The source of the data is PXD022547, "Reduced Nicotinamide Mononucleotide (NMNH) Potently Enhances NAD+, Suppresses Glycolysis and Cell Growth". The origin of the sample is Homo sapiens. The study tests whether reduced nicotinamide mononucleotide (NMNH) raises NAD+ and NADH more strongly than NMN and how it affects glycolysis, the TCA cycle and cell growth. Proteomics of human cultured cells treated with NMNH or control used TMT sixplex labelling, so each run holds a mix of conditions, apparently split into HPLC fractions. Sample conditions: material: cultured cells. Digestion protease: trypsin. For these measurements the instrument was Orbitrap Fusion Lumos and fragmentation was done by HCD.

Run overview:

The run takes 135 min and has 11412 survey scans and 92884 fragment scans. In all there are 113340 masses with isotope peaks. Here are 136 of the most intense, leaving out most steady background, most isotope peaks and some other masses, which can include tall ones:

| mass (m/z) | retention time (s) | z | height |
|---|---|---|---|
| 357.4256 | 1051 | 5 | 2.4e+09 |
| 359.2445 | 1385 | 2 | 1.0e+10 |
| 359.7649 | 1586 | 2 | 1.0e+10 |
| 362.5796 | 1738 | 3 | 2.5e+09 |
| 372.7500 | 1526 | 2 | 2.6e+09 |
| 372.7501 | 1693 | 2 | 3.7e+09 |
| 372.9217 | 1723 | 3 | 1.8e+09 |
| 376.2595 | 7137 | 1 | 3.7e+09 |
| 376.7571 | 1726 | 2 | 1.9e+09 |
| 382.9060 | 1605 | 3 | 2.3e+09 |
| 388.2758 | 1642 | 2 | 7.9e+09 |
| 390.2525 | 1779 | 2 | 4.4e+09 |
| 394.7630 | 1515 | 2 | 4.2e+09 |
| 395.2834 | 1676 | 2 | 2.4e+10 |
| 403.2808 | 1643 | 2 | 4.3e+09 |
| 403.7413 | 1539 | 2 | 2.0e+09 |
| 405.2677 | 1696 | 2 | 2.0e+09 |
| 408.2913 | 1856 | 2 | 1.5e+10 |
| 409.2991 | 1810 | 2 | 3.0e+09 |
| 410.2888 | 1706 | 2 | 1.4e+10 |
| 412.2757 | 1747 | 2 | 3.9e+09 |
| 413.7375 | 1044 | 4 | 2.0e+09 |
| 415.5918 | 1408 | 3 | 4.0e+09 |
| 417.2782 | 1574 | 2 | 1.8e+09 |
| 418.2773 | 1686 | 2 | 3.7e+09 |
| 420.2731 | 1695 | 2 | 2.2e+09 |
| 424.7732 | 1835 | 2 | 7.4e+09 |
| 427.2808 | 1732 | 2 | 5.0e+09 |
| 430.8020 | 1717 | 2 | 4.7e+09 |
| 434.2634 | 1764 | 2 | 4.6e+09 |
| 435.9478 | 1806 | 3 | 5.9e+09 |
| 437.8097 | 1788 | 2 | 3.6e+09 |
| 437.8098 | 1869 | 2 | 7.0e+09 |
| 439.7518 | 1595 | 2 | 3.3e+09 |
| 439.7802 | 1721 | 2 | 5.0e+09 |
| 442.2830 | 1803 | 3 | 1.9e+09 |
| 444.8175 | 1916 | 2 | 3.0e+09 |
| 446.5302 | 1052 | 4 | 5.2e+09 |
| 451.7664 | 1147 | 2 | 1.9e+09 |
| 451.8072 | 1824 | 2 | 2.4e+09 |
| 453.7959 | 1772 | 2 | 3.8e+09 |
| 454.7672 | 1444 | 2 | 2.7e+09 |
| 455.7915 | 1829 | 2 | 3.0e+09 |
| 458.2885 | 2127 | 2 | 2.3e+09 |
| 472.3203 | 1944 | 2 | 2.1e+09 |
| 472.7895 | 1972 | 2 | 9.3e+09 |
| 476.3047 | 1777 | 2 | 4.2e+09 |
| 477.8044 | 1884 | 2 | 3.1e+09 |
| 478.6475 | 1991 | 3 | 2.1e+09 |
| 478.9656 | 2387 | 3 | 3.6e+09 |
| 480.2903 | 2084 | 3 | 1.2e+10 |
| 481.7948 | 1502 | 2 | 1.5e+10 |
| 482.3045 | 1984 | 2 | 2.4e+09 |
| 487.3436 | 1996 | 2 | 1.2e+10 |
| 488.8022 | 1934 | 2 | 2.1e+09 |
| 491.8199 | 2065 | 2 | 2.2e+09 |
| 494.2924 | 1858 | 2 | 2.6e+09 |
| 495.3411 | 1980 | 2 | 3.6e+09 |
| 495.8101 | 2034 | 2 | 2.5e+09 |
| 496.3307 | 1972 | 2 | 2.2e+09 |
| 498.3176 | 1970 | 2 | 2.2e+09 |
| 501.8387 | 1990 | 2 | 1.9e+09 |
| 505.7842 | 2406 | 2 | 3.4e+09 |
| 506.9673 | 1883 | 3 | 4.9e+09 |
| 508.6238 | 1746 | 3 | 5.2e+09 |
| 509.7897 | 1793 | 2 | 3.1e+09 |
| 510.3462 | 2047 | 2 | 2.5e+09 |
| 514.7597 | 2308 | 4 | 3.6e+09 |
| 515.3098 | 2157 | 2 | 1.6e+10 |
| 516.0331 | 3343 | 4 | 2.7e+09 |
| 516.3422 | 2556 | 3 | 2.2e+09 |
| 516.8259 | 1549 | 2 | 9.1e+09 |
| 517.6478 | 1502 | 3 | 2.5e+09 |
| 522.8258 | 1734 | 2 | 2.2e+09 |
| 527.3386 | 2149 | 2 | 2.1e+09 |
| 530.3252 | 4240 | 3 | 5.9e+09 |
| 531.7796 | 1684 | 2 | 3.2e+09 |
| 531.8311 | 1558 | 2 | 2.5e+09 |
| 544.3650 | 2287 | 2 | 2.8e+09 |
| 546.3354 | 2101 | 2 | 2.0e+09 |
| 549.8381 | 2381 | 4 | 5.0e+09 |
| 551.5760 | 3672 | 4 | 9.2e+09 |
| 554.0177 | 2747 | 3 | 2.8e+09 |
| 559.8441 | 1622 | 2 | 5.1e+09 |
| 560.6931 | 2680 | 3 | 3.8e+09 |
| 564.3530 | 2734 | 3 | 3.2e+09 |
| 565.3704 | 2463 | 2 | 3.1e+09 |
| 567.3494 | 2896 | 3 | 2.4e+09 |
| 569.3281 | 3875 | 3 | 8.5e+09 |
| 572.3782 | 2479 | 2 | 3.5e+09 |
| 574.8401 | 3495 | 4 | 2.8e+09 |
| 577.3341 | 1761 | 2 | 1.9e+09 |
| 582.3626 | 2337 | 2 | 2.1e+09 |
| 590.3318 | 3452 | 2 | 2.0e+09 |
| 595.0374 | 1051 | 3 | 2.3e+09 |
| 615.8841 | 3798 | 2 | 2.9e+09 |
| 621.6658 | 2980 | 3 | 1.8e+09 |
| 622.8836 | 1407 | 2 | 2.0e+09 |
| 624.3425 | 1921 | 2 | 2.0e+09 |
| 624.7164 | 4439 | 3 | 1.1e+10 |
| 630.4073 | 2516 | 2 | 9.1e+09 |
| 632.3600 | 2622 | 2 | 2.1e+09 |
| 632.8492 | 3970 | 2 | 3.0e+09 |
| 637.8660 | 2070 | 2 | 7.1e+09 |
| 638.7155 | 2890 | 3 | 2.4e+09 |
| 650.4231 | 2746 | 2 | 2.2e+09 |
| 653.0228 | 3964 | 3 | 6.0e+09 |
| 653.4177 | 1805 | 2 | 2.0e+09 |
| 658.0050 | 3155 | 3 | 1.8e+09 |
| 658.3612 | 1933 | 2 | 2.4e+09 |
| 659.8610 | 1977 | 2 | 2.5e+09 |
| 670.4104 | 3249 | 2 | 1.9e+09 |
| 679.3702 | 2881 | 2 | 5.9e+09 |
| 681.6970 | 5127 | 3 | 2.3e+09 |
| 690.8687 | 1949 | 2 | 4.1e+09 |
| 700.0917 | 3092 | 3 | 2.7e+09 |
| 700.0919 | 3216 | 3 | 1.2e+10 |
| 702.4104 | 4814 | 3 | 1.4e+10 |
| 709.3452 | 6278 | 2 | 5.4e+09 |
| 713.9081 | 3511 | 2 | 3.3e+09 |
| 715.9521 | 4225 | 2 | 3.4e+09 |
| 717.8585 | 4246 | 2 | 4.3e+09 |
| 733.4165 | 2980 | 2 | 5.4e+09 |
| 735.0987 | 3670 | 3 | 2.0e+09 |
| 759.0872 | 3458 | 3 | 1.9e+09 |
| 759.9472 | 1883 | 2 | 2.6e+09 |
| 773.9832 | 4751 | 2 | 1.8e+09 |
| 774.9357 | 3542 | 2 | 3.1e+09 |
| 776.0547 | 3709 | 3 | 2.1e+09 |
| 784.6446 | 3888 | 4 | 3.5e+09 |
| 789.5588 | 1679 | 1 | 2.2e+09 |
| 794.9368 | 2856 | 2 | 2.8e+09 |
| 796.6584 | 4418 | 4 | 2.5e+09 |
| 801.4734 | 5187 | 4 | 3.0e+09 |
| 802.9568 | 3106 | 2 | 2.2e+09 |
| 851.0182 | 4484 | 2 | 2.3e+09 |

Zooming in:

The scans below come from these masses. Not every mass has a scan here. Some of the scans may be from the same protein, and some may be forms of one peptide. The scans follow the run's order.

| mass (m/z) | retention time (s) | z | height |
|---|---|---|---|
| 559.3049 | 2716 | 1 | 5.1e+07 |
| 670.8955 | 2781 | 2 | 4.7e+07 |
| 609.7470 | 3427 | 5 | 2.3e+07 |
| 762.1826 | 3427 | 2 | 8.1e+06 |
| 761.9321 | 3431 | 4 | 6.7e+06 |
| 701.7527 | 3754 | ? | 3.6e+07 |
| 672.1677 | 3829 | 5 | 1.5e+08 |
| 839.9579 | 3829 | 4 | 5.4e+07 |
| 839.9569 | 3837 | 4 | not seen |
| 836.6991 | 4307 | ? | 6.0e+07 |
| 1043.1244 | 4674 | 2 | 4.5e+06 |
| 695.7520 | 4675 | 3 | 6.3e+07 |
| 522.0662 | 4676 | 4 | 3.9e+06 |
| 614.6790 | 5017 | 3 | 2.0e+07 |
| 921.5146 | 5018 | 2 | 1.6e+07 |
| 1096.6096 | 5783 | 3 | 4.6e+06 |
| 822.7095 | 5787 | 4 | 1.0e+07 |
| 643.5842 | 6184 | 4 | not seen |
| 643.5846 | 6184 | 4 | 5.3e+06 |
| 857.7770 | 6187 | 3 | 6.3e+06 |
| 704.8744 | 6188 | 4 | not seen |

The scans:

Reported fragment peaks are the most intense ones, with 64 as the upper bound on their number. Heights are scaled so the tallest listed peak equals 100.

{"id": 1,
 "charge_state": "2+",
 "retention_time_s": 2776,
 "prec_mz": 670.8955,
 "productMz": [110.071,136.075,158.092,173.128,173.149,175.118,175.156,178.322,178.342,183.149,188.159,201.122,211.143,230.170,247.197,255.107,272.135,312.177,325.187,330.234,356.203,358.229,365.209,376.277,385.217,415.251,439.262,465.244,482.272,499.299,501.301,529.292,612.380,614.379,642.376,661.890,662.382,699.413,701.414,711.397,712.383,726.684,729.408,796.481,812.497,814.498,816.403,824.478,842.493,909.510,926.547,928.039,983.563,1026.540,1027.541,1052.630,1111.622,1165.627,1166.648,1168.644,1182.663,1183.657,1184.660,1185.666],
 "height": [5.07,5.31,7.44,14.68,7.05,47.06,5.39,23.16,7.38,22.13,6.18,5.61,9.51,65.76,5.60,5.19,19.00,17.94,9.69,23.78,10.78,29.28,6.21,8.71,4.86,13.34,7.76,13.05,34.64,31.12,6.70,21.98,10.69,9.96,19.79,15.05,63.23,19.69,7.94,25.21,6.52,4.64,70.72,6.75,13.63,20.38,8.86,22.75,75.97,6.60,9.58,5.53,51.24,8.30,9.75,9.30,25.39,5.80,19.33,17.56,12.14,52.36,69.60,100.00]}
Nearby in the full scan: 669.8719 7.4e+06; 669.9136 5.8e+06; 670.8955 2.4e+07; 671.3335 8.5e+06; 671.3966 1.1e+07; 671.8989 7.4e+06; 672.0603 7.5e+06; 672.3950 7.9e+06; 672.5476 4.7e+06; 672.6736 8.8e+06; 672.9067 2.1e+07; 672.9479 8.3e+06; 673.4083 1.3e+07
Marked peaks: 175.118 = y1; 499.299 = y4; 612.380 = y5; 699.413 = y6; 812.497 = y7; 926.547 = y8; 983.563 = y9; 358.229 = b1; 415.251 = b2; 529.292 = b3; 642.376 = b4; 729.408 = b5; 842.493 = b6; 1052.630 = b8; 158.092 = y1-NH3; 272.135 = y2-NH3; 385.217 = y3-NH3; 482.272 = y4-NH3; 909.510 = y8-NH3; 711.397 = b5-H2O; 712.383 = b5-NH3; 824.478 = b6-H2O; 330.234 = a1; 501.301 = a3; 614.379 = a4; 701.414 = a5; 814.498 = a6; 661.890 = prec-H2O(2+); 662.382 = prec-NH3(2+); 173.128 = int(LS-CO); 183.149 = int(LP-CO); 201.122 = int(LS); 211.143 = int(LP); 325.187 = int(PLN); 230.170 = whole tag
Best hit: (+229.16)-QGNLSLPLNR
Confidence: 99%
Source protein: NAD kinase 2, mitochondrial (NADK2, Q4G0N4)

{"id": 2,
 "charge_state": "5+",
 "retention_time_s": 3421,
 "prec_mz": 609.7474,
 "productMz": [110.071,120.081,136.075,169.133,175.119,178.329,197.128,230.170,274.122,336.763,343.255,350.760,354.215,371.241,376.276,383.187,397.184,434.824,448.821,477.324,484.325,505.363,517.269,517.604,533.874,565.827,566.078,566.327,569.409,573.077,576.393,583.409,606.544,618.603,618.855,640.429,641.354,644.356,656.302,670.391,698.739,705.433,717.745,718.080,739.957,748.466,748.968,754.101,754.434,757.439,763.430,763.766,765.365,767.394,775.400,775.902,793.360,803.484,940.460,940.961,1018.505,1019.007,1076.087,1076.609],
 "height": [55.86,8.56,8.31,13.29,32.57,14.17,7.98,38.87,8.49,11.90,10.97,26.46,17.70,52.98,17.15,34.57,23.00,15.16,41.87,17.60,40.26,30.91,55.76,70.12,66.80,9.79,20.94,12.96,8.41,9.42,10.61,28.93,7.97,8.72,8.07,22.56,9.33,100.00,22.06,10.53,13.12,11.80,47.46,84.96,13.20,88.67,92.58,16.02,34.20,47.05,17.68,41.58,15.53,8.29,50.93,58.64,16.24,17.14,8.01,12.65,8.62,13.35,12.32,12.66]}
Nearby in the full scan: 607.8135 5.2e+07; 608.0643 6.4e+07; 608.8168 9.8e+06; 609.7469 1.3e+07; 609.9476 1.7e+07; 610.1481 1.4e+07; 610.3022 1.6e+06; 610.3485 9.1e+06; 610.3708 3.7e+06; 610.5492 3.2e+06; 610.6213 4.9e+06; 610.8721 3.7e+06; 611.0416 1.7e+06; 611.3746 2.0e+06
Marked peaks: 175.119 = y1; 371.241 = y3; 484.325 = y4; 644.356 = y5; 757.439 = y6; 775.400 = y13(2+); 517.269 = y13(3+); 940.460 = y16(2+); 1018.505 = y18(2+); 343.255 = b1; 350.760 = b2(2+); 448.821 = b4(2+); 505.363 = b5(2+); 533.874 = b6(2+); 583.409 = b7(2+); 640.429 = b8(2+); 748.466 = b10(2+); 698.739 = b15(3+); 717.745 = b16(3+); 763.430 = b17(3+); 354.215 = y3-NH3; 739.957 = b10-NH3(2+); 169.133 = int(PV-CO); 197.128 = int(PV); 274.122 = int(LC(+57.02)); 656.302 = int(PERSEG); 110.071 = imm. H; 230.170 = whole tag; 517.604 = y13(3+) M+1; 718.080 = b16(3+) M+1; 748.968 = b10(2+) M+1; 763.766 = b17(3+) M+1; 775.902 = y13(2+) M+1; 940.961 = y16(2+) M+1; 1019.007 = y18(2+) M+1
Best hit: (+229.16)-LK(+229.16)PVIGVNTDPERSEGHLC(+57.02)LPVR
Confidence: 99%
Source protein: NAD kinase 2, mitochondrial (NADK2, Q4G0N4)

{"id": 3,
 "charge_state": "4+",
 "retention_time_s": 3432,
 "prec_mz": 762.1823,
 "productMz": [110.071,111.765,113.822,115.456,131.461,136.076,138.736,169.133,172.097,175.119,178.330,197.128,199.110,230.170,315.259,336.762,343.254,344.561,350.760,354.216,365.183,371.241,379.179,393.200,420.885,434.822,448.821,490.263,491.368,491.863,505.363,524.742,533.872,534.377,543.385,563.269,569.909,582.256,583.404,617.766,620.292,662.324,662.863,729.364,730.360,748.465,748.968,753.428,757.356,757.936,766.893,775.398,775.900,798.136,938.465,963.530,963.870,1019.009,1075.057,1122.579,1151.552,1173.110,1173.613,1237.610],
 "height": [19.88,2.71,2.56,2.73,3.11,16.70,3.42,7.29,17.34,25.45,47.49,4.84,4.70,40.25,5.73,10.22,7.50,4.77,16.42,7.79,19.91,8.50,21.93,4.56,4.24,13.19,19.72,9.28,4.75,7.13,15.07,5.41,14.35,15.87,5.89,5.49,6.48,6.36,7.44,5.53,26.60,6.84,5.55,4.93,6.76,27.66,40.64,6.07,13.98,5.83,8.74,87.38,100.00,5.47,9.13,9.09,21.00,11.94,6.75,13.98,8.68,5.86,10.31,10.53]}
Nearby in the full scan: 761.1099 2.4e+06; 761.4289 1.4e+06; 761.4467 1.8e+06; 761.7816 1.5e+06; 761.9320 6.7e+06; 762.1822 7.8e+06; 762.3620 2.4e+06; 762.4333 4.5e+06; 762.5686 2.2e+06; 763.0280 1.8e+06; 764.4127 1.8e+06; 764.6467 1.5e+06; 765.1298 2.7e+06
Marked peaks: 175.119 = y1; 371.241 = y3; 775.398 = y13(2+); 1173.110 = y21(2+); 343.254 = b1; 350.760 = b2(2+); 448.821 = b4(2+); 505.363 = b5(2+); 533.872 = b6(2+); 583.404 = b7(2+); 748.465 = b10(2+); 354.216 = y3-NH3; 766.893 = y13-NH3(2+); 315.259 = a1; 110.071 = imm. H; 230.170 = whole tag; 534.377 = b6(2+) M+1; 748.968 = b10(2+) M+1; 775.900 = y13(2+) M+1; 1173.613 = y21(2+) M+1
Best hit: (+229.16)-LK(+229.16)PVIGVNTDPERSEGHLC(+57.02)LPVR via the M+1 peak
Confidence: 90%
Source protein: NAD kinase 2, mitochondrial (NADK2, Q4G0N4)

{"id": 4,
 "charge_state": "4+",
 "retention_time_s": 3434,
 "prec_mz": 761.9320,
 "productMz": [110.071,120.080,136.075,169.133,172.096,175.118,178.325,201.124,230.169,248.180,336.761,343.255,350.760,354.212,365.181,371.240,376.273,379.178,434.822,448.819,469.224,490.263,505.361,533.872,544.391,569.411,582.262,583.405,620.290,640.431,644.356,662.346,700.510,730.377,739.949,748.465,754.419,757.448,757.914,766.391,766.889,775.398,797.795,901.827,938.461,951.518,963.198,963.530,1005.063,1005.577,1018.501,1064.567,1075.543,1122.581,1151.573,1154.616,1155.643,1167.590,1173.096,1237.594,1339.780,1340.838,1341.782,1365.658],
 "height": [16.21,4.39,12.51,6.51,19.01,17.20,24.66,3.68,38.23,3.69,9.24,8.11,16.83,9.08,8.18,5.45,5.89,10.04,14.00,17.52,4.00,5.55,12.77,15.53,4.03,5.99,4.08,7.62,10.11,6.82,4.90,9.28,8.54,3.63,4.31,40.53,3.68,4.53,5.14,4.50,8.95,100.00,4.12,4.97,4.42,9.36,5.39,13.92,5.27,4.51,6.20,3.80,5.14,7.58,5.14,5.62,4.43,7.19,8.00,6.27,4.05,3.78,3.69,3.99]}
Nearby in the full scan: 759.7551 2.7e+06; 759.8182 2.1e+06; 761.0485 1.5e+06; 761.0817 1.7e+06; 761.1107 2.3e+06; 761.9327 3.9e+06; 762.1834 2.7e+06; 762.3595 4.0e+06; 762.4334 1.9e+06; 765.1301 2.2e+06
Same neutral mass as scan 2, at another charge and at about the same time. The peaks in common include scan 2's b7(2+), b8(2+), b10(2+), y1, y3, y5, y13(2+) and y18(2+).
Marked peaks: 175.118 = y1; 371.240 = y3; 644.356 = y5; 951.518 = y8; 1167.590 = y10; 662.346 = y11(2+); 775.398 = y13(2+); 1018.501 = y18(2+); 1173.096 = y21(2+); 343.255 = b1; 700.510 = b2; 350.760 = b2(2+); 448.819 = b4(2+); 505.361 = b5(2+); 533.872 = b6(2+); 583.405 = b7(2+); 640.431 = b8(2+); 748.465 = b10(2+); 354.212 = y3-NH3; 766.391 = y13-H2O(2+); 766.889 = y13-NH3(2+); 739.949 = b10-NH3(2+); 110.071 = imm. H; 230.169 = whole tag
Best hit: (+229.16)-LK(+229.16)PVIGVNTDPERSEGHLC(+57.02)LPVR
Confidence: 99%
Source protein: NAD kinase 2, mitochondrial (NADK2, Q4G0N4)

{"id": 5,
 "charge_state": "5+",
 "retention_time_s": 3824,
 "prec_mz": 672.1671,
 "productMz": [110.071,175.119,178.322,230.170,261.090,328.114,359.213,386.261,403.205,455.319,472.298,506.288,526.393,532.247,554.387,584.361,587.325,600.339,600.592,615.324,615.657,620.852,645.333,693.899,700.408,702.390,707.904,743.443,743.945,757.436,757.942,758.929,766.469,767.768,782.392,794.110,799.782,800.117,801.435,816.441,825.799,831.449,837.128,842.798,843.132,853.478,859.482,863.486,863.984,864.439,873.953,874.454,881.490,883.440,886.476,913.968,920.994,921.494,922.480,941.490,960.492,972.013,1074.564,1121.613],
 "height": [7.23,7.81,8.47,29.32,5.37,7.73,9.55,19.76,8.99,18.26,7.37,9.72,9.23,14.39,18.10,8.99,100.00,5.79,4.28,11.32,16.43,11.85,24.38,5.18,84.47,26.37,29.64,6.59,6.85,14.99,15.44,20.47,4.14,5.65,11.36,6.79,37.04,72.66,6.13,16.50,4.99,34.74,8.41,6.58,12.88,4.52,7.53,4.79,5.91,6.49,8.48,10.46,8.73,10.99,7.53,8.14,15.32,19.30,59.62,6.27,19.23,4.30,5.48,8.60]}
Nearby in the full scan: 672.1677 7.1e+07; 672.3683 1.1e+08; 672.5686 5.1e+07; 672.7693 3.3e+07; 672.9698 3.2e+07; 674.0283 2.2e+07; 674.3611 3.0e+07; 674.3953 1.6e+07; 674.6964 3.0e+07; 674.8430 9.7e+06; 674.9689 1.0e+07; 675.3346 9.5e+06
Marked peaks: 175.119 = y1; 403.205 = y3; 532.247 = y4; 645.333 = y5; 782.392 = y6; 883.440 = y7; 620.852 = y8(2+); 702.390 = y9(2+); 758.929 = y10(2+); 506.288 = y10(3+); 816.441 = y11(2+); 873.953 = y12(2+); 922.480 = y13(2+); 615.324 = y13(3+); 972.013 = y14(2+); 799.782 = y16(3+); 842.798 = y17(3+); 886.476 = y18(3+); 359.213 = b1; 472.298 = b2; 587.325 = b3; 700.408 = b4; 831.449 = b5; 960.492 = b6; 707.904 = b8(2+); 757.436 = b9(2+); 863.486 = b11(2+); 920.994 = b12(2+); 913.968 = y13-NH3(2+); 261.090 = int(ME); 328.114 = int(PDD); 455.319 = int(PK(+229.16)); 554.387 = int(PK(+229.16)V); 584.361 = int(EPK(+229.16)); 766.469 = int(PK(+229.16)VPD); 881.490 = int(PK(+229.16)VPDD); 110.071 = imm. H; 230.170 = whole tag; 615.657 = y13(3+) M+1; 757.942 = b9(2+) M+1; 800.117 = y16(3+) M+1; 843.132 = y17(3+) M+1; 863.984 = b11(2+) M+1; 874.454 = y12(2+) M+1; 921.494 = b12(2+) M+1
Best hit: (+229.16)-ELDIMEPK(+229.16)VPDDIYK(+229.16)THLENNR
Confidence: 99%
Source protein: 26S proteasome non-ATPase regulatory subunit 2 (PSMD2, Q13200)

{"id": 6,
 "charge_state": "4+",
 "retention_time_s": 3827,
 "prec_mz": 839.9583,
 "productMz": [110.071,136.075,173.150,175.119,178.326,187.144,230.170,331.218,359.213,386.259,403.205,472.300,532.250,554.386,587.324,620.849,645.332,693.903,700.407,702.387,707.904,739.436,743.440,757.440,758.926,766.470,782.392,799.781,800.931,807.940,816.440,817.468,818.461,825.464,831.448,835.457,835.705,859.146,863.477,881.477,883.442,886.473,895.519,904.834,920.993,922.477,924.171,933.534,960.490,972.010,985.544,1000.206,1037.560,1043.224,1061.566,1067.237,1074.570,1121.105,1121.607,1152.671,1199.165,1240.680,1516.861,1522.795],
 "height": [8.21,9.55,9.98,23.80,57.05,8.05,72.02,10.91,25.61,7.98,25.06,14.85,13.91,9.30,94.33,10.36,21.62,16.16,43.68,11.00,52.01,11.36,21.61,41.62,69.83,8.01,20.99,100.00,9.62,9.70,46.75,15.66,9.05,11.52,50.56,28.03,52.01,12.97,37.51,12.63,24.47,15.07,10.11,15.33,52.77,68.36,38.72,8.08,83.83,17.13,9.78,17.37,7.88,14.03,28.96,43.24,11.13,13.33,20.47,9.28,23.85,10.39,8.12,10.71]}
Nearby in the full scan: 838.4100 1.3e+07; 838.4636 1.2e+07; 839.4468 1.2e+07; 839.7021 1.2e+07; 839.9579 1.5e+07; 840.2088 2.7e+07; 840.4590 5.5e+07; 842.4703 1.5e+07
The same neutral mass as scan 5, at another charge and at about the same time. Recurring here: scan 5's y8(2+), y9(2+), y10(2+), y11(2+), y13(2+), y14(2+), y16(3+) and y18(3+).
Marked peaks: 175.119 = y1; 403.205 = y3; 532.250 = y4; 645.332 = y5; 782.392 = y6; 883.442 = y7; 620.849 = y8(2+); 702.387 = y9(2+); 758.926 = y10(2+); 816.440 = y11(2+); 922.477 = y13(2+); 972.010 = y14(2+); 1199.165 = y16(2+); 799.781 = y16(3+); 886.473 = y18(3+); 924.171 = y19(3+); 1000.206 = y21(3+); 359.213 = b1; 472.300 = b2; 587.324 = b3; 700.407 = b4; 831.448 = b5; 960.490 = b6; 707.904 = b8(2+); 757.440 = b9(2+); 863.477 = b11(2+); 920.993 = b12(2+); 825.464 = b15(3+); 859.146 = b16(3+); 904.834 = b17(3+); 985.544 = b19(3+); 1061.566 = b21(3+); 331.218 = a1; 835.457 = prec-H2O(4+); 835.705 = prec-NH3(4+); 554.386 = int(PK(+229.16)V); 766.470 = int(PK(+229.16)VPD); 110.071 = imm. H; 136.075 = imm. Y; 230.170 = whole tag
Best hit: (+229.16)-ELDIMEPK(+229.16)VPDDIYK(+229.16)THLENNR
Confidence: 99%
Source protein: 26S proteasome non-ATPase regulatory subunit 2 (PSMD2, Q13200)

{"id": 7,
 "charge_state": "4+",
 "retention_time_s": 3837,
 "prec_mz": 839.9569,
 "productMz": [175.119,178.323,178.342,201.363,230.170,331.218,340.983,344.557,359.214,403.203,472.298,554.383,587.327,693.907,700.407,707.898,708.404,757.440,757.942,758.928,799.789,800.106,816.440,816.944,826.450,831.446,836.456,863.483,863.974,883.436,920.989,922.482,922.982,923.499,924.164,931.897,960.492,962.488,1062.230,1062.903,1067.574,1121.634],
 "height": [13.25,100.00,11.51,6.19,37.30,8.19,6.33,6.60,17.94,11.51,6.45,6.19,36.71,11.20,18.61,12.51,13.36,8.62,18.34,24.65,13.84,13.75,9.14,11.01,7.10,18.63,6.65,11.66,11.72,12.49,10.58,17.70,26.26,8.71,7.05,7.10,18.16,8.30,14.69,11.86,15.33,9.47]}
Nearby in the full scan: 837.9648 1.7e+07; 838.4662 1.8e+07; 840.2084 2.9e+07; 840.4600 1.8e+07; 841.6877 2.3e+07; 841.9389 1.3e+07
The same neutral mass as scan 5, at another charge and at about the same time. The peaks in common include scan 5's b12(2+), y1, y3, y7, y10(2+), y11(2+), y13(2+) and y16(3+).
Marked peaks: 175.119 = y1; 403.203 = y3; 883.436 = y7; 758.928 = y10(2+); 816.440 = y11(2+); 922.482 = y13(2+); 799.789 = y16(3+); 924.164 = y19(3+); 359.214 = b1; 472.298 = b2; 587.327 = b3; 700.407 = b4; 831.446 = b5; 960.492 = b6; 707.898 = b8(2+); 757.440 = b9(2+); 863.483 = b11(2+); 920.989 = b12(2+); 331.218 = a1; 230.170 = whole tag; 708.404 = b8(2+) M+1; 816.944 = y11(2+) M+1; 922.982 = y13(2+) M+1
Best hit: (+229.16)-ELDIMEPK(+229.16)VPDDIYK(+229.16)THLENNR
Confidence: 99%
Source protein: 26S proteasome non-ATPase regulatory subunit 2 (PSMD2, Q13200)

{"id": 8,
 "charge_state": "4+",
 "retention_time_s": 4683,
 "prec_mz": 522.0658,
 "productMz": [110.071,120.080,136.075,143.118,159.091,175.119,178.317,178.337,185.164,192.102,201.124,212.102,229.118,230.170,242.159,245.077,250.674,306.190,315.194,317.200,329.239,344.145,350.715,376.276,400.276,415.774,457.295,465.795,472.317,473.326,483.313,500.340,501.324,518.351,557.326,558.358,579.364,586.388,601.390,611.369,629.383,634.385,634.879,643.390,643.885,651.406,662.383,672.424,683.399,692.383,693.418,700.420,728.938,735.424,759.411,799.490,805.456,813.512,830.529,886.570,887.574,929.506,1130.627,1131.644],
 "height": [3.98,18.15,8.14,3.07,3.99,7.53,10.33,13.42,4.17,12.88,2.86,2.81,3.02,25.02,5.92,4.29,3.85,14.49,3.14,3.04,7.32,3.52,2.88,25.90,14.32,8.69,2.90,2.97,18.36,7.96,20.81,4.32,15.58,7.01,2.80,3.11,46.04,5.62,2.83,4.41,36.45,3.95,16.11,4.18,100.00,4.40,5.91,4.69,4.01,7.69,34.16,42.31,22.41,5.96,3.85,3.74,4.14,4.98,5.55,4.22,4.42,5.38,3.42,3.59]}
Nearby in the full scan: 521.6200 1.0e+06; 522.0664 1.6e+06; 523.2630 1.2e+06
Marked peaks: 175.119 = y1; 415.774 = y5(2+); 472.317 = y6(2+); 579.364 = y8(2+); 643.885 = y9(2+); 693.418 = y10(2+); 728.938 = y11(2+); 329.239 = b1; 400.276 = b2; 501.324 = b3; 629.383 = b4; 700.420 = b5; 799.490 = b6; 586.388 = y3-NH3; 813.512 = y5-NH3; 634.879 = y9-H2O(2+); 483.313 = b3-H2O; 611.369 = b4-H2O; 683.399 = b5-NH3; 473.326 = a3; 601.390 = a4; 672.424 = a5; 201.124 = int(VE-CO); 229.118 = int(VE); 245.077 = int(ED); 344.145 = int(VED); 230.170 = whole tag
Best hit: (+229.16)-VATQAVEDVLNIAK(+229.16)R
Confidence: 99%
Source protein: NAD kinase 2, mitochondrial (NADK2, Q4G0N4)

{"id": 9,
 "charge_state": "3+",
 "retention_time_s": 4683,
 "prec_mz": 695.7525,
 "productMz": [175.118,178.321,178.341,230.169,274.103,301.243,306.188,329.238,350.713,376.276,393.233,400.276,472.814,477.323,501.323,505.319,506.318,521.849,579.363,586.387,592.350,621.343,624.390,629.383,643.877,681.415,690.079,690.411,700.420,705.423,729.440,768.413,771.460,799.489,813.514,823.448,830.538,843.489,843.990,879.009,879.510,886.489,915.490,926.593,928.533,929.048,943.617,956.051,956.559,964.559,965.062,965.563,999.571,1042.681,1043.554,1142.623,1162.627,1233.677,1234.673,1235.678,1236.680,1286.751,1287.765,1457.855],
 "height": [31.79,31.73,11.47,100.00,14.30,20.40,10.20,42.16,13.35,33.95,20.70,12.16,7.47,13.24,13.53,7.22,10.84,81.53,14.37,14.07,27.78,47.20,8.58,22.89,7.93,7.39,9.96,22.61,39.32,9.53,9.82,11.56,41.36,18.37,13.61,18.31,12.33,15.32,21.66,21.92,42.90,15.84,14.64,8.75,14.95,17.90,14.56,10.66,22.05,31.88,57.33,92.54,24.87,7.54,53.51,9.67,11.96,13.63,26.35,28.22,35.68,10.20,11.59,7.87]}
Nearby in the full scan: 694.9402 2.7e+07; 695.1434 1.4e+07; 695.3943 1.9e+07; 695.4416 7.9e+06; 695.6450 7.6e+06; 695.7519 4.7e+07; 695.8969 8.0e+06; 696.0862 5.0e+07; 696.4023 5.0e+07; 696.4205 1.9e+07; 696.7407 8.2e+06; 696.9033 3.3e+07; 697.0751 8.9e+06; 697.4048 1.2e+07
Same neutral mass as scan 8, in a different charge state and at about the same time. Recurring here: that scan's b2, b3, b4, b5, b6, y1, y8(2+) and y9(2+).
Marked peaks: 175.118 = y1; 830.538 = y5; 943.617 = y6; 1042.681 = y7; 521.849 = y7(2+); 579.363 = y8(2+); 1286.751 = y9; 643.877 = y9(2+); 843.489 = y13(2+); 879.009 = y14(2+); 329.238 = b1; 400.276 = b2; 501.323 = b3; 629.383 = b4; 700.420 = b5; 799.489 = b6; 928.533 = b7; 1043.554 = b8; 1142.623 = b9; 586.387 = y3-NH3; 813.514 = y5-NH3; 926.593 = y6-NH3; 301.243 = a1; 690.079 = prec-NH3(3+); 230.169 = whole tag; 690.411 = prec-NH3(3+) M+1; 843.990 = y13(2+) M+1; 879.510 = y14(2+) M+1; 1287.765 = y9 M+1
Best hit: (+229.16)-VATQAVEDVLNIAK(+229.16)R
Confidence: 99%
Source protein: NAD kinase 2, mitochondrial (NADK2, Q4G0N4)

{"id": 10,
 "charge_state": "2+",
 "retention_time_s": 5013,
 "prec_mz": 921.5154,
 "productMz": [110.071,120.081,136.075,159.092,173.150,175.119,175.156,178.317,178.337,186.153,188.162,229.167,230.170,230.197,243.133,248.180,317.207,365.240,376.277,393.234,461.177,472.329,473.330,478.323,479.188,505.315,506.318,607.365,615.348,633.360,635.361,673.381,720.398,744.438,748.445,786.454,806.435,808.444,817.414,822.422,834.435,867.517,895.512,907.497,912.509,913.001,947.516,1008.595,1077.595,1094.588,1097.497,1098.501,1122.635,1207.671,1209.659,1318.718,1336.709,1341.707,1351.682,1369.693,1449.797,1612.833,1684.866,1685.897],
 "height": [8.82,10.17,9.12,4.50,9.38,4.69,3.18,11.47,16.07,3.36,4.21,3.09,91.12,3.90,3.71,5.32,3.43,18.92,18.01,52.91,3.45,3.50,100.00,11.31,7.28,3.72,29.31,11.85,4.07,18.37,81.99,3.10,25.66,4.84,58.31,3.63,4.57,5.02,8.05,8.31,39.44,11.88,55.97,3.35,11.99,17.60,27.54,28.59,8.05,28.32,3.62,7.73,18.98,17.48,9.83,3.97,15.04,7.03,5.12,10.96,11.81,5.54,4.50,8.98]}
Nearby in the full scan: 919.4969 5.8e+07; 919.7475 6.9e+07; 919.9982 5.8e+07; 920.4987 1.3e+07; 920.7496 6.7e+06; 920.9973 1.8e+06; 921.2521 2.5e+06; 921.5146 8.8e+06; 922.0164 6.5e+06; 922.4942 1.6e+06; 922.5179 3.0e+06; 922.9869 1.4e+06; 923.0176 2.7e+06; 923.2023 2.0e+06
Marked peaks: 376.277 = y1; 473.330 = y2; 633.360 = y3; 720.398 = y4; 834.435 = y5; 947.516 = y6; 1094.588 = y7; 1207.671 = y8; 1336.709 = y9; 1449.797 = y10; 393.234 = b1; 506.318 = b2; 635.361 = b3; 748.445 = b4; 895.512 = b5; 1008.595 = b6; 1122.635 = b7; 1369.693 = b9; 615.348 = y3-H2O; 817.414 = y5-NH3; 1318.718 = y9-H2O; 1351.682 = b9-H2O; 365.240 = a1; 478.323 = a2; 607.365 = a3; 867.517 = a5; 1341.707 = a9; 912.509 = prec-H2O(2+); 913.001 = prec-NH3(2+); 243.133 = int(IE); 120.081 = imm. F; 136.075 = imm. Y; 230.170 = whole tag
Best hit: (+229.16)-YIELFLNSC(+57.02)PK(+229.16)
Confidence: 99%
Source protein: G-rich sequence factor 1 (GRSF1, Q12849)

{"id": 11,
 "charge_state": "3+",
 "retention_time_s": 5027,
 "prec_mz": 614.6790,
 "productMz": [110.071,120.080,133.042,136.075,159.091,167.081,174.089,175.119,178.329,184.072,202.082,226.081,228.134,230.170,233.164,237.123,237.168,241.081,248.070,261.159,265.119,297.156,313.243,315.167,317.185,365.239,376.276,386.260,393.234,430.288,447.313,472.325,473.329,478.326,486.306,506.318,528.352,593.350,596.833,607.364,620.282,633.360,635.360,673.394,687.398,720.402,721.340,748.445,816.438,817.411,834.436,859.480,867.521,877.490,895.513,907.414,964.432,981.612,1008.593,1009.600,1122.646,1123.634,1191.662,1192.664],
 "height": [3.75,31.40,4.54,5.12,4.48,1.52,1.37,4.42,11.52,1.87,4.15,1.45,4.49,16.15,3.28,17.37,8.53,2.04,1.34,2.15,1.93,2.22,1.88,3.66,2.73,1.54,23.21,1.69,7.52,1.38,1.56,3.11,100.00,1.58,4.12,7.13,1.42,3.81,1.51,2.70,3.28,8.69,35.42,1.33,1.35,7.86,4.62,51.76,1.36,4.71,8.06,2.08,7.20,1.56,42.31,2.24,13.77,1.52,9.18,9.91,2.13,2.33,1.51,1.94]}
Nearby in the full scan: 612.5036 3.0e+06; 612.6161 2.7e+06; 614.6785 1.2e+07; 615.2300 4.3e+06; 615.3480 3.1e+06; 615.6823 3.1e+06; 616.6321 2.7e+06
Same neutral mass as scan 10, at another charge and at about the same time. Shared peaks include that scan's b4, b5, b6, b7, y1, y2, y3 and y5.
Marked peaks: 376.276 = y1; 473.329 = y2; 237.168 = y2(2+); 633.360 = y3; 317.185 = y3(2+); 834.436 = y5; 393.234 = b1; 506.318 = b2; 635.360 = b3; 748.445 = b4; 895.513 = b5; 1008.593 = b6; 1122.646 = b7; 817.411 = y5-NH3; 1191.662 = b8-H2O; 365.239 = a1; 478.326 = a2; 607.364 = a3; 867.521 = a5; 174.089 = int(NS-CO); 184.072 = int(NS-H2O); 202.082 = int(NS); 228.134 = int(LN); 233.164 = int(LF-CO); 248.070 = int(SC(+57.02)); 261.159 = int(LF); 297.156 = int(LNS-H2O); 315.167 = int(LNS); 120.080 = imm. F; 133.042 = imm. C(cam); 136.075 = imm. Y; 230.170 = whole tag; 1009.600 = b6 M+1; 1192.664 = b8-H2O M+1
Best hit: (+229.16)-YIELFLNSC(+57.02)PK(+229.16)
Confidence: 99%
Source protein: G-rich sequence factor 1 (GRSF1, Q12849)

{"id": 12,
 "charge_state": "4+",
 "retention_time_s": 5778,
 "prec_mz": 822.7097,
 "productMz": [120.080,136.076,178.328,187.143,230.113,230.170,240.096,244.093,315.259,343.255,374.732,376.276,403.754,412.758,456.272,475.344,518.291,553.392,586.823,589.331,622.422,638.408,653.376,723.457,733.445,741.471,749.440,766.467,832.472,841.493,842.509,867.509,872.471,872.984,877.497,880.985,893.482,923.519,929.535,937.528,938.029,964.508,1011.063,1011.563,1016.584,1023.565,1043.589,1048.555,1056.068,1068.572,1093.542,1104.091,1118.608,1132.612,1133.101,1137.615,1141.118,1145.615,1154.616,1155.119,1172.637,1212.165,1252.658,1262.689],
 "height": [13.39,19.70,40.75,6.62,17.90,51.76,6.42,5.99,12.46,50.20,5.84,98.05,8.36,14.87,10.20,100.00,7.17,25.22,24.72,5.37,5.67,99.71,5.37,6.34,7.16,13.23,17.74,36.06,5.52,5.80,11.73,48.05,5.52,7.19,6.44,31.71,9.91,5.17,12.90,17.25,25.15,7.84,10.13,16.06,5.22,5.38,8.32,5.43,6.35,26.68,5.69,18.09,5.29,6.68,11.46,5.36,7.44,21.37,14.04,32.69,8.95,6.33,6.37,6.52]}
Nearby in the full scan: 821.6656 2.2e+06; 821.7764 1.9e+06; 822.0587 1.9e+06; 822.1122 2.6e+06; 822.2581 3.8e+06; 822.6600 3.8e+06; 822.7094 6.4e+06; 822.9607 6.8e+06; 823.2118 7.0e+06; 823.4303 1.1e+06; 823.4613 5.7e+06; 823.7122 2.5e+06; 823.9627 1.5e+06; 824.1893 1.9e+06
Marked peaks: 376.276 = y1; 475.344 = y2; 638.408 = y3; 766.467 = y4; 867.509 = y5; 343.255 = b1; 553.392 = b3; 741.471 = b5; 1043.589 = b8; 1172.637 = b9; 880.985 = b12(2+); 937.528 = b13(2+); 1011.063 = b14(2+); 1068.572 = b15(2+); 1104.091 = b16(2+); 1154.616 = b17(2+); 749.440 = y4-NH3; 723.457 = b5-H2O; 872.471 = b12-NH3(2+); 1145.615 = b17-H2O(2+); 315.259 = a1; 230.113 = int(TQ); 244.093 = int(NE); 589.331 = int(AC(+57.02)K(+229.16)); 733.445 = int(K(+229.16)LFD); 120.080 = imm. F; 136.076 = imm. Y; 230.170 = whole tag; 938.029 = b13(2+) M+1; 1011.563 = b14(2+) M+1; 1155.119 = b17(2+) M+1
Best hit: (+229.16)-LPLSTTSNEAC(+57.02)K(+229.16)LFDATLTQYVK(+229.16)
Confidence: 99%
Source protein: Tetratricopeptide repeat protein 38 (TTC38, Q5R3I4)

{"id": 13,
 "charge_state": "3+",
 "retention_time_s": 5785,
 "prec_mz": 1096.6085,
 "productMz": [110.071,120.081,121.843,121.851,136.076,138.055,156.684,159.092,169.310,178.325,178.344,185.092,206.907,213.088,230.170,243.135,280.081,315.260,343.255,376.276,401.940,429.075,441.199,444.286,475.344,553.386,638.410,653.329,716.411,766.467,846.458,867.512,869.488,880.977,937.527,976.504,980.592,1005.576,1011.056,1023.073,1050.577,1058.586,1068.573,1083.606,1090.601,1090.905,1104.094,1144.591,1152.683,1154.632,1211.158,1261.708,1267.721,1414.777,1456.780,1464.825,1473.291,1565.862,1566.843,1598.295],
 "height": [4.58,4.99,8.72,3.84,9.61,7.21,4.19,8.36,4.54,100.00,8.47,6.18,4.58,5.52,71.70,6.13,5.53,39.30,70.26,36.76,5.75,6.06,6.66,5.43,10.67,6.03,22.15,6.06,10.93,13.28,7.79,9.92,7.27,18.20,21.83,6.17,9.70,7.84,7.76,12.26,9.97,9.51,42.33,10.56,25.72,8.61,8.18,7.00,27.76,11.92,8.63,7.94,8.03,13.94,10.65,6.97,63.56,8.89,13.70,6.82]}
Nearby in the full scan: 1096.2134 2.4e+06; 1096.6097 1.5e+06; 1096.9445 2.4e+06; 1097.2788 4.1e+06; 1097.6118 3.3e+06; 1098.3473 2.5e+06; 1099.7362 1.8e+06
Same neutral mass as scan 12, at another charge and at about the same time. Recurring here: scan 12's b14(2+), b15(2+), b16(2+), y1, y2, y3, y4 and y5.
Marked peaks: 376.276 = y1; 475.344 = y2; 638.410 = y3; 766.467 = y4; 867.512 = y5; 980.592 = y6; 1152.683 = y8; 1267.721 = y9; 1414.777 = y10; 1023.073 = y13(2+); 1058.586 = y14(2+); 1473.291 = y22(2+); 343.255 = b1; 553.386 = b3; 880.977 = b12(2+); 937.527 = b13(2+); 1011.056 = b14(2+); 1068.573 = b15(2+); 1104.094 = b16(2+); 1211.158 = b18(2+); 1456.780 = b22(2+); 315.260 = a1; 1090.601 = prec-H2O(3+); 120.081 = imm. F; 136.076 = imm. Y; 230.170 = whole tag
Best hit: (+229.16)-LPLSTTSNEAC(+57.02)K(+229.16)LFDATLTQYVK(+229.16)
Confidence: 99%
Source protein: Tetratricopeptide repeat protein 38 (TTC38, Q5R3I4)

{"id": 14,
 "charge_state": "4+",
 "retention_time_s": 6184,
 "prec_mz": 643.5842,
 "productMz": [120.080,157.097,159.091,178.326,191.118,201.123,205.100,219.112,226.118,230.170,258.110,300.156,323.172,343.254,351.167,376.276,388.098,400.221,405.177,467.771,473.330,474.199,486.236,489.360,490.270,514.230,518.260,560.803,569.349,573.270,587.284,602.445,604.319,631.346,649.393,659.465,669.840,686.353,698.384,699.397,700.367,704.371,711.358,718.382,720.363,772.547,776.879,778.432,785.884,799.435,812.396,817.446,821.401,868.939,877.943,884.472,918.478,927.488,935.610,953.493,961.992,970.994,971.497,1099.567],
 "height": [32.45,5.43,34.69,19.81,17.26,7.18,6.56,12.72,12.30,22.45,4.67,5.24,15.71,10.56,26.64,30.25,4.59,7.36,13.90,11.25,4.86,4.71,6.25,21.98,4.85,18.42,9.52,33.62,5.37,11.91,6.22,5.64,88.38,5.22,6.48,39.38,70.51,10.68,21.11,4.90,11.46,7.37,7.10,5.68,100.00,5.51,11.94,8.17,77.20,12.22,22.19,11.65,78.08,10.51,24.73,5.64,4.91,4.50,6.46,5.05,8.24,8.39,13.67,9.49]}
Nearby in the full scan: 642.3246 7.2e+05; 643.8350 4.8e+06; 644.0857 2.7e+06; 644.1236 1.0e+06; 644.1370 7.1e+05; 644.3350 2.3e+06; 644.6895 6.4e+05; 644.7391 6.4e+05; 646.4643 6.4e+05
Marked peaks: 376.276 = y1; 489.360 = y2; 649.393 = y3; 778.432 = y4; 467.771 = y5(2+); 560.803 = y7(2+); 604.319 = y8(2+); 669.840 = y9(2+); 720.363 = y10(2+); 785.884 = y11(2+); 821.401 = y12(2+); 877.943 = y13(2+); 970.994 = y15(2+); 219.112 = b2; 405.177 = b4; 518.260 = b5; 631.346 = b6; 718.382 = b7; 817.446 = b8; 711.358 = y10-H2O(2+); 776.879 = y11-H2O(2+); 812.396 = y12-H2O(2+); 868.939 = y13-H2O(2+); 918.478 = y14-H2O(2+); 961.992 = y15-H2O(2+); 700.367 = b7-H2O; 799.435 = b8-H2O; 191.118 = a2; 490.270 = a5; 201.123 = int(IS); 258.110 = int(AAD); 300.156 = int(ADI); 120.080 = imm. F; 230.170 = whole tag; 971.497 = y15(2+) M+1
Best hit: FAADIISVLAMTMSGEREC(+57.02)LK(+229.16)
Confidence: 99%
Source protein: 26S proteasome non-ATPase regulatory subunit 2 (PSMD2, Q13200)

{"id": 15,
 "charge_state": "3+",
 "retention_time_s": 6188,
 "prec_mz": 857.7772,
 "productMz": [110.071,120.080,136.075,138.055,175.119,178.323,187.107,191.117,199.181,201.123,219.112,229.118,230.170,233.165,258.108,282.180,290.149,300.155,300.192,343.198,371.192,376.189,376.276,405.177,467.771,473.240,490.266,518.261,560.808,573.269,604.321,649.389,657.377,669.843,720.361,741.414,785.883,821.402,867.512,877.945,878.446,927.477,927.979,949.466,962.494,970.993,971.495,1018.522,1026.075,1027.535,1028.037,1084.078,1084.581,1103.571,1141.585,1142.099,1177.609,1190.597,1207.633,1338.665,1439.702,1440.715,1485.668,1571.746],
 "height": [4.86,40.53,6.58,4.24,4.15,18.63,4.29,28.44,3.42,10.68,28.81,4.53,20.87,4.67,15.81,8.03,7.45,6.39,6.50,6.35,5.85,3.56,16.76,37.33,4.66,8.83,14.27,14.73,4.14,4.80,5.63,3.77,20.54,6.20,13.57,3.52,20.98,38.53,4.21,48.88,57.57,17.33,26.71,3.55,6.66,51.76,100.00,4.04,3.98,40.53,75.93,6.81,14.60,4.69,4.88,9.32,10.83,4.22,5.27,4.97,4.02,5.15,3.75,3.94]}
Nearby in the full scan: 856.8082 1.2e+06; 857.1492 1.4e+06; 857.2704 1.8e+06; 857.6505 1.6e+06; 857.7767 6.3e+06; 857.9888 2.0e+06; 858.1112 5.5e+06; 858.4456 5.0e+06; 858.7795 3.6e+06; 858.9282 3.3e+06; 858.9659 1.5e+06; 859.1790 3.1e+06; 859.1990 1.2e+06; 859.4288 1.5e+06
The same neutral mass as scan 14, in a different charge state and at about the same time. The peaks in common include that scan's y7(2+), y8(2+), y9(2+), y10(2+), y11(2+), y12(2+), y13(2+) and y15(2+).
Marked peaks: 376.276 = y1; 649.389 = y3; 467.771 = y5(2+); 560.808 = y7(2+); 1207.633 = y8; 604.321 = y8(2+); 1338.665 = y9; 669.843 = y9(2+); 720.361 = y10(2+); 785.883 = y11(2+); 821.402 = y12(2+); 877.945 = y13(2+); 927.477 = y14(2+); 970.993 = y15(2+); 1027.535 = y16(2+); 1084.078 = y17(2+); 1141.585 = y18(2+); 219.112 = b2; 290.149 = b3; 405.177 = b4; 518.261 = b5; 1103.571 = y7-NH3; 1190.597 = y8-NH3; 1018.522 = y16-H2O(2+); 191.117 = a2; 490.266 = a5; 187.107 = int(SV); 201.123 = int(IS); 229.118 = int(DI); 258.108 = int(AAD); 282.180 = int(ISV-H2O); 300.155 = int(ADI); 300.192 = int(ISV); 371.192 = int(AADI); 120.080 = imm. F; 230.170 = whole tag; 878.446 = y13(2+) M+1; 927.979 = y14(2+) M+1; 971.495 = y15(2+) M+1; 1028.037 = y16(2+) M+1; 1084.581 = y17(2+) M+1
Best hit: FAADIISVLAMTMSGEREC(+57.02)LK(+229.16)
Confidence: 99%
Source protein: 26S proteasome non-ATPase regulatory subunit 2 (PSMD2, Q13200)

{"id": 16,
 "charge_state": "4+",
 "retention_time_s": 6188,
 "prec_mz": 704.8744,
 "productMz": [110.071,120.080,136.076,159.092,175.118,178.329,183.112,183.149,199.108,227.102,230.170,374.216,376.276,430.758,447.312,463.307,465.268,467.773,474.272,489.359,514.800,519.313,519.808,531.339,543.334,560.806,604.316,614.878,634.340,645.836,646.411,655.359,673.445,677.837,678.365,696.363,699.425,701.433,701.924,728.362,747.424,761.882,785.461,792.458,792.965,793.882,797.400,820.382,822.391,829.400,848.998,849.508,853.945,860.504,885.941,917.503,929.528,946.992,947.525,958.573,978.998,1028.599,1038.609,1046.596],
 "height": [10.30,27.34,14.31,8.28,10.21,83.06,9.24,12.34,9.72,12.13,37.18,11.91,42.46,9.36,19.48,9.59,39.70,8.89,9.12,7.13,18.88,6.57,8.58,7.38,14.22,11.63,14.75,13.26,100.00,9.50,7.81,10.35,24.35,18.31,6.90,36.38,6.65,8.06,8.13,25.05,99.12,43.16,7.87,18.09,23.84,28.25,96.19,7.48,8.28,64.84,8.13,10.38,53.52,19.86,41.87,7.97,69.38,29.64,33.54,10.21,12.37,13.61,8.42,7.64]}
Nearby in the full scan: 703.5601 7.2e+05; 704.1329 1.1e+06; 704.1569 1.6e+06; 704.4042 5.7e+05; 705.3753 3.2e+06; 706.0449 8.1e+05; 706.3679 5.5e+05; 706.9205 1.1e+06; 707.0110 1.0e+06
Relative to scan 15, the neutral mass is about 245.16 Da heavier. Shared peaks include that scan's y1, y5(2+), y7(2+) and y8(2+).
Marked peaks: 376.276 = y1; 489.359 = y2; 467.773 = y5(2+); 560.806 = y7(2+); 604.316 = y8(2+); 677.837 = y9(2+); 728.362 = y10(2+); 793.882 = y11(2+); 829.400 = y12(2+); 885.941 = y13(2+); 978.998 = y15(2+); 519.313 = b3; 634.340 = b4; 747.424 = b5; 860.504 = b6; 917.503 = y5-NH3; 645.836 = y9-CH4SO(2+); 696.363 = y10-CH4SO(2+); 761.882 = y11-CH4SO(2+); 797.400 = y12-CH4SO(2+); 853.945 = y13-CH4SO(2+); 946.992 = y15-CH4SO(2+); 929.528 = b7-H2O; 1028.599 = b8-H2O; 120.080 = imm. F; 230.170 = whole tag
Best hit: (+229.16)-FAADIISVLAMTM(+15.99)SGEREC(+57.02)LK(+229.16)
Confidence: 99%
Source protein: 26S proteasome non-ATPase regulatory subunit 2 (PSMD2, Q13200)

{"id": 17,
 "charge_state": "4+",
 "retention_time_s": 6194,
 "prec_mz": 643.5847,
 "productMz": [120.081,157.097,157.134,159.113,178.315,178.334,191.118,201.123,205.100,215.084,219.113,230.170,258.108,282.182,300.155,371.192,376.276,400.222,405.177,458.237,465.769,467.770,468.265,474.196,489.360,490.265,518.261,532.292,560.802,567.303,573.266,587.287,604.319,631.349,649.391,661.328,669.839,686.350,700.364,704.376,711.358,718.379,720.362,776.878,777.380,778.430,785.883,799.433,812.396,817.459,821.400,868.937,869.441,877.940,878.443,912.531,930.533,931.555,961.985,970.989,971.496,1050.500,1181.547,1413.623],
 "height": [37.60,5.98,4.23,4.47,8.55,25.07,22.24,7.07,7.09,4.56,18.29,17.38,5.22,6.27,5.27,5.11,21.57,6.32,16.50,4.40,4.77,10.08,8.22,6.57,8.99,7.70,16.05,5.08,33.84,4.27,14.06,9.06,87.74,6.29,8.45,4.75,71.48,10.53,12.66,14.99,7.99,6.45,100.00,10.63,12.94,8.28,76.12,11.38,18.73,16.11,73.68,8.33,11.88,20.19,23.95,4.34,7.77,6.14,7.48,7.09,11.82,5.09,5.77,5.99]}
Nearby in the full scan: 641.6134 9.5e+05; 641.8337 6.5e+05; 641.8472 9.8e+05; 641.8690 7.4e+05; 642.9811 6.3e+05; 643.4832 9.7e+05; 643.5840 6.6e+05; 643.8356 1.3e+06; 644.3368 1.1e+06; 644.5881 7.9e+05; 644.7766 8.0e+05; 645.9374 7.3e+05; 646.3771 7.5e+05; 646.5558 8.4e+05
The same neutral mass as scan 15, in a different charge state and at about the same time. Recurring here: scan 15's y7(2+), y8(2+), y9(2+), y10(2+), y11(2+), y12(2+), y13(2+) and y15(2+).
Marked peaks: 376.276 = y1; 489.360 = y2; 649.391 = y3; 778.430 = y4; 467.770 = y5(2+); 532.292 = y6(2+); 560.802 = y7(2+); 604.319 = y8(2+); 669.839 = y9(2+); 720.362 = y10(2+); 785.883 = y11(2+); 821.400 = y12(2+); 877.940 = y13(2+); 970.989 = y15(2+); 219.113 = b2; 405.177 = b4; 518.261 = b5; 631.349 = b6; 718.379 = b7; 930.533 = b9; 661.328 = y9-NH3(2+); 711.358 = y10-H2O(2+); 776.878 = y11-H2O(2+); 812.396 = y12-H2O(2+); 868.937 = y13-H2O(2+); 700.364 = b7-H2O; 799.433 = b8-H2O; 191.118 = a2; 490.265 = a5; 201.123 = int(IS); 258.108 = int(AAD); 300.155 = int(ADI); 371.192 = int(AADI); 120.081 = imm. F; 230.170 = whole tag; 777.380 = y11-H2O(2+) M+1; 869.441 = y13-H2O(2+) M+1; 878.443 = y13(2+) M+1; 971.496 = y15(2+) M+1
Best hit: FAADIISVLAMTMSGEREC(+57.02)LK(+229.16)
Confidence: 99%
Source protein: 26S proteasome non-ATPase regulatory subunit 2 (PSMD2, Q13200)

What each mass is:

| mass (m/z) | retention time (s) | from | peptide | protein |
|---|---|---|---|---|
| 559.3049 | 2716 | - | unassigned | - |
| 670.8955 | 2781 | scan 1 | (+229.16)-QGNLSLPLNR | NADK2 |
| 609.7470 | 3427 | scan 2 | (+229.16)-LK(+229.16)PVIGVNTDPERSEGHLC(+57.02)LPVR | NADK2 |
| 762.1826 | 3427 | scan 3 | (+229.16)-LK(+229.16)PVIGVNTDPERSEGHLC(+57.02)LPVR via the M+1 peak | NADK2 |
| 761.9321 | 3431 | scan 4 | (+229.16)-LK(+229.16)PVIGVNTDPERSEGHLC(+57.02)LPVR | NADK2 |
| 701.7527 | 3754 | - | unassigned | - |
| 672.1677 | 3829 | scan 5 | (+229.16)-ELDIMEPK(+229.16)VPDDIYK(+229.16)THLENNR | PSMD2 |
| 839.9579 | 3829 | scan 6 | (+229.16)-ELDIMEPK(+229.16)VPDDIYK(+229.16)THLENNR | PSMD2 |
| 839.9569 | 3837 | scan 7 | (+229.16)-ELDIMEPK(+229.16)VPDDIYK(+229.16)THLENNR | PSMD2 |
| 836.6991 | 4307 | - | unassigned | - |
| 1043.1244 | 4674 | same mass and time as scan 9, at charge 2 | (+229.16)-VATQAVEDVLNIAK(+229.16)R | NADK2 |
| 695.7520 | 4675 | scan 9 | (+229.16)-VATQAVEDVLNIAK(+229.16)R | NADK2 |
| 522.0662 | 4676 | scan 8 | (+229.16)-VATQAVEDVLNIAK(+229.16)R | NADK2 |
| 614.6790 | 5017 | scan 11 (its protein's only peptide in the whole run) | (+229.16)-YIELFLNSC(+57.02)PK(+229.16) | GRSF1 (rests on one peptide) |
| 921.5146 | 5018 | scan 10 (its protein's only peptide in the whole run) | (+229.16)-YIELFLNSC(+57.02)PK(+229.16) | GRSF1 (rests on one peptide) |
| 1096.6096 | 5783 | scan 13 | (+229.16)-LPLSTTSNEAC(+57.02)K(+229.16)LFDATLTQYVK(+229.16) | TTC38 |
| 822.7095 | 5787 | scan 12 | (+229.16)-LPLSTTSNEAC(+57.02)K(+229.16)LFDATLTQYVK(+229.16) | TTC38 |
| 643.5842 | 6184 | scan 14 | FAADIISVLAMTMSGEREC(+57.02)LK(+229.16) | PSMD2 |
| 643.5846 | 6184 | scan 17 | FAADIISVLAMTMSGEREC(+57.02)LK(+229.16) | PSMD2 |
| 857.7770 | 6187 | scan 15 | FAADIISVLAMTMSGEREC(+57.02)LK(+229.16) | PSMD2 |
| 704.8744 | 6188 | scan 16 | (+229.16)-FAADIISVLAMTM(+15.99)SGEREC(+57.02)LK(+229.16) | PSMD2 |

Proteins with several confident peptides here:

- Scans 1, 2, 3, 4, 8 and 9: 3 peptides of NAD kinase 2, mitochondrial (NADK2, Q4G0N4). These scans cover residues 175-197 and 326-350 of its 442 residues.
- Scans 5, 6, 7, 14, 15, 16 and 17: 2 peptides of 26S proteasome non-ATPase regulatory subunit 2 (PSMD2, Q13200). These scans cover residues 121-141 and 336-357 of its 908 residues.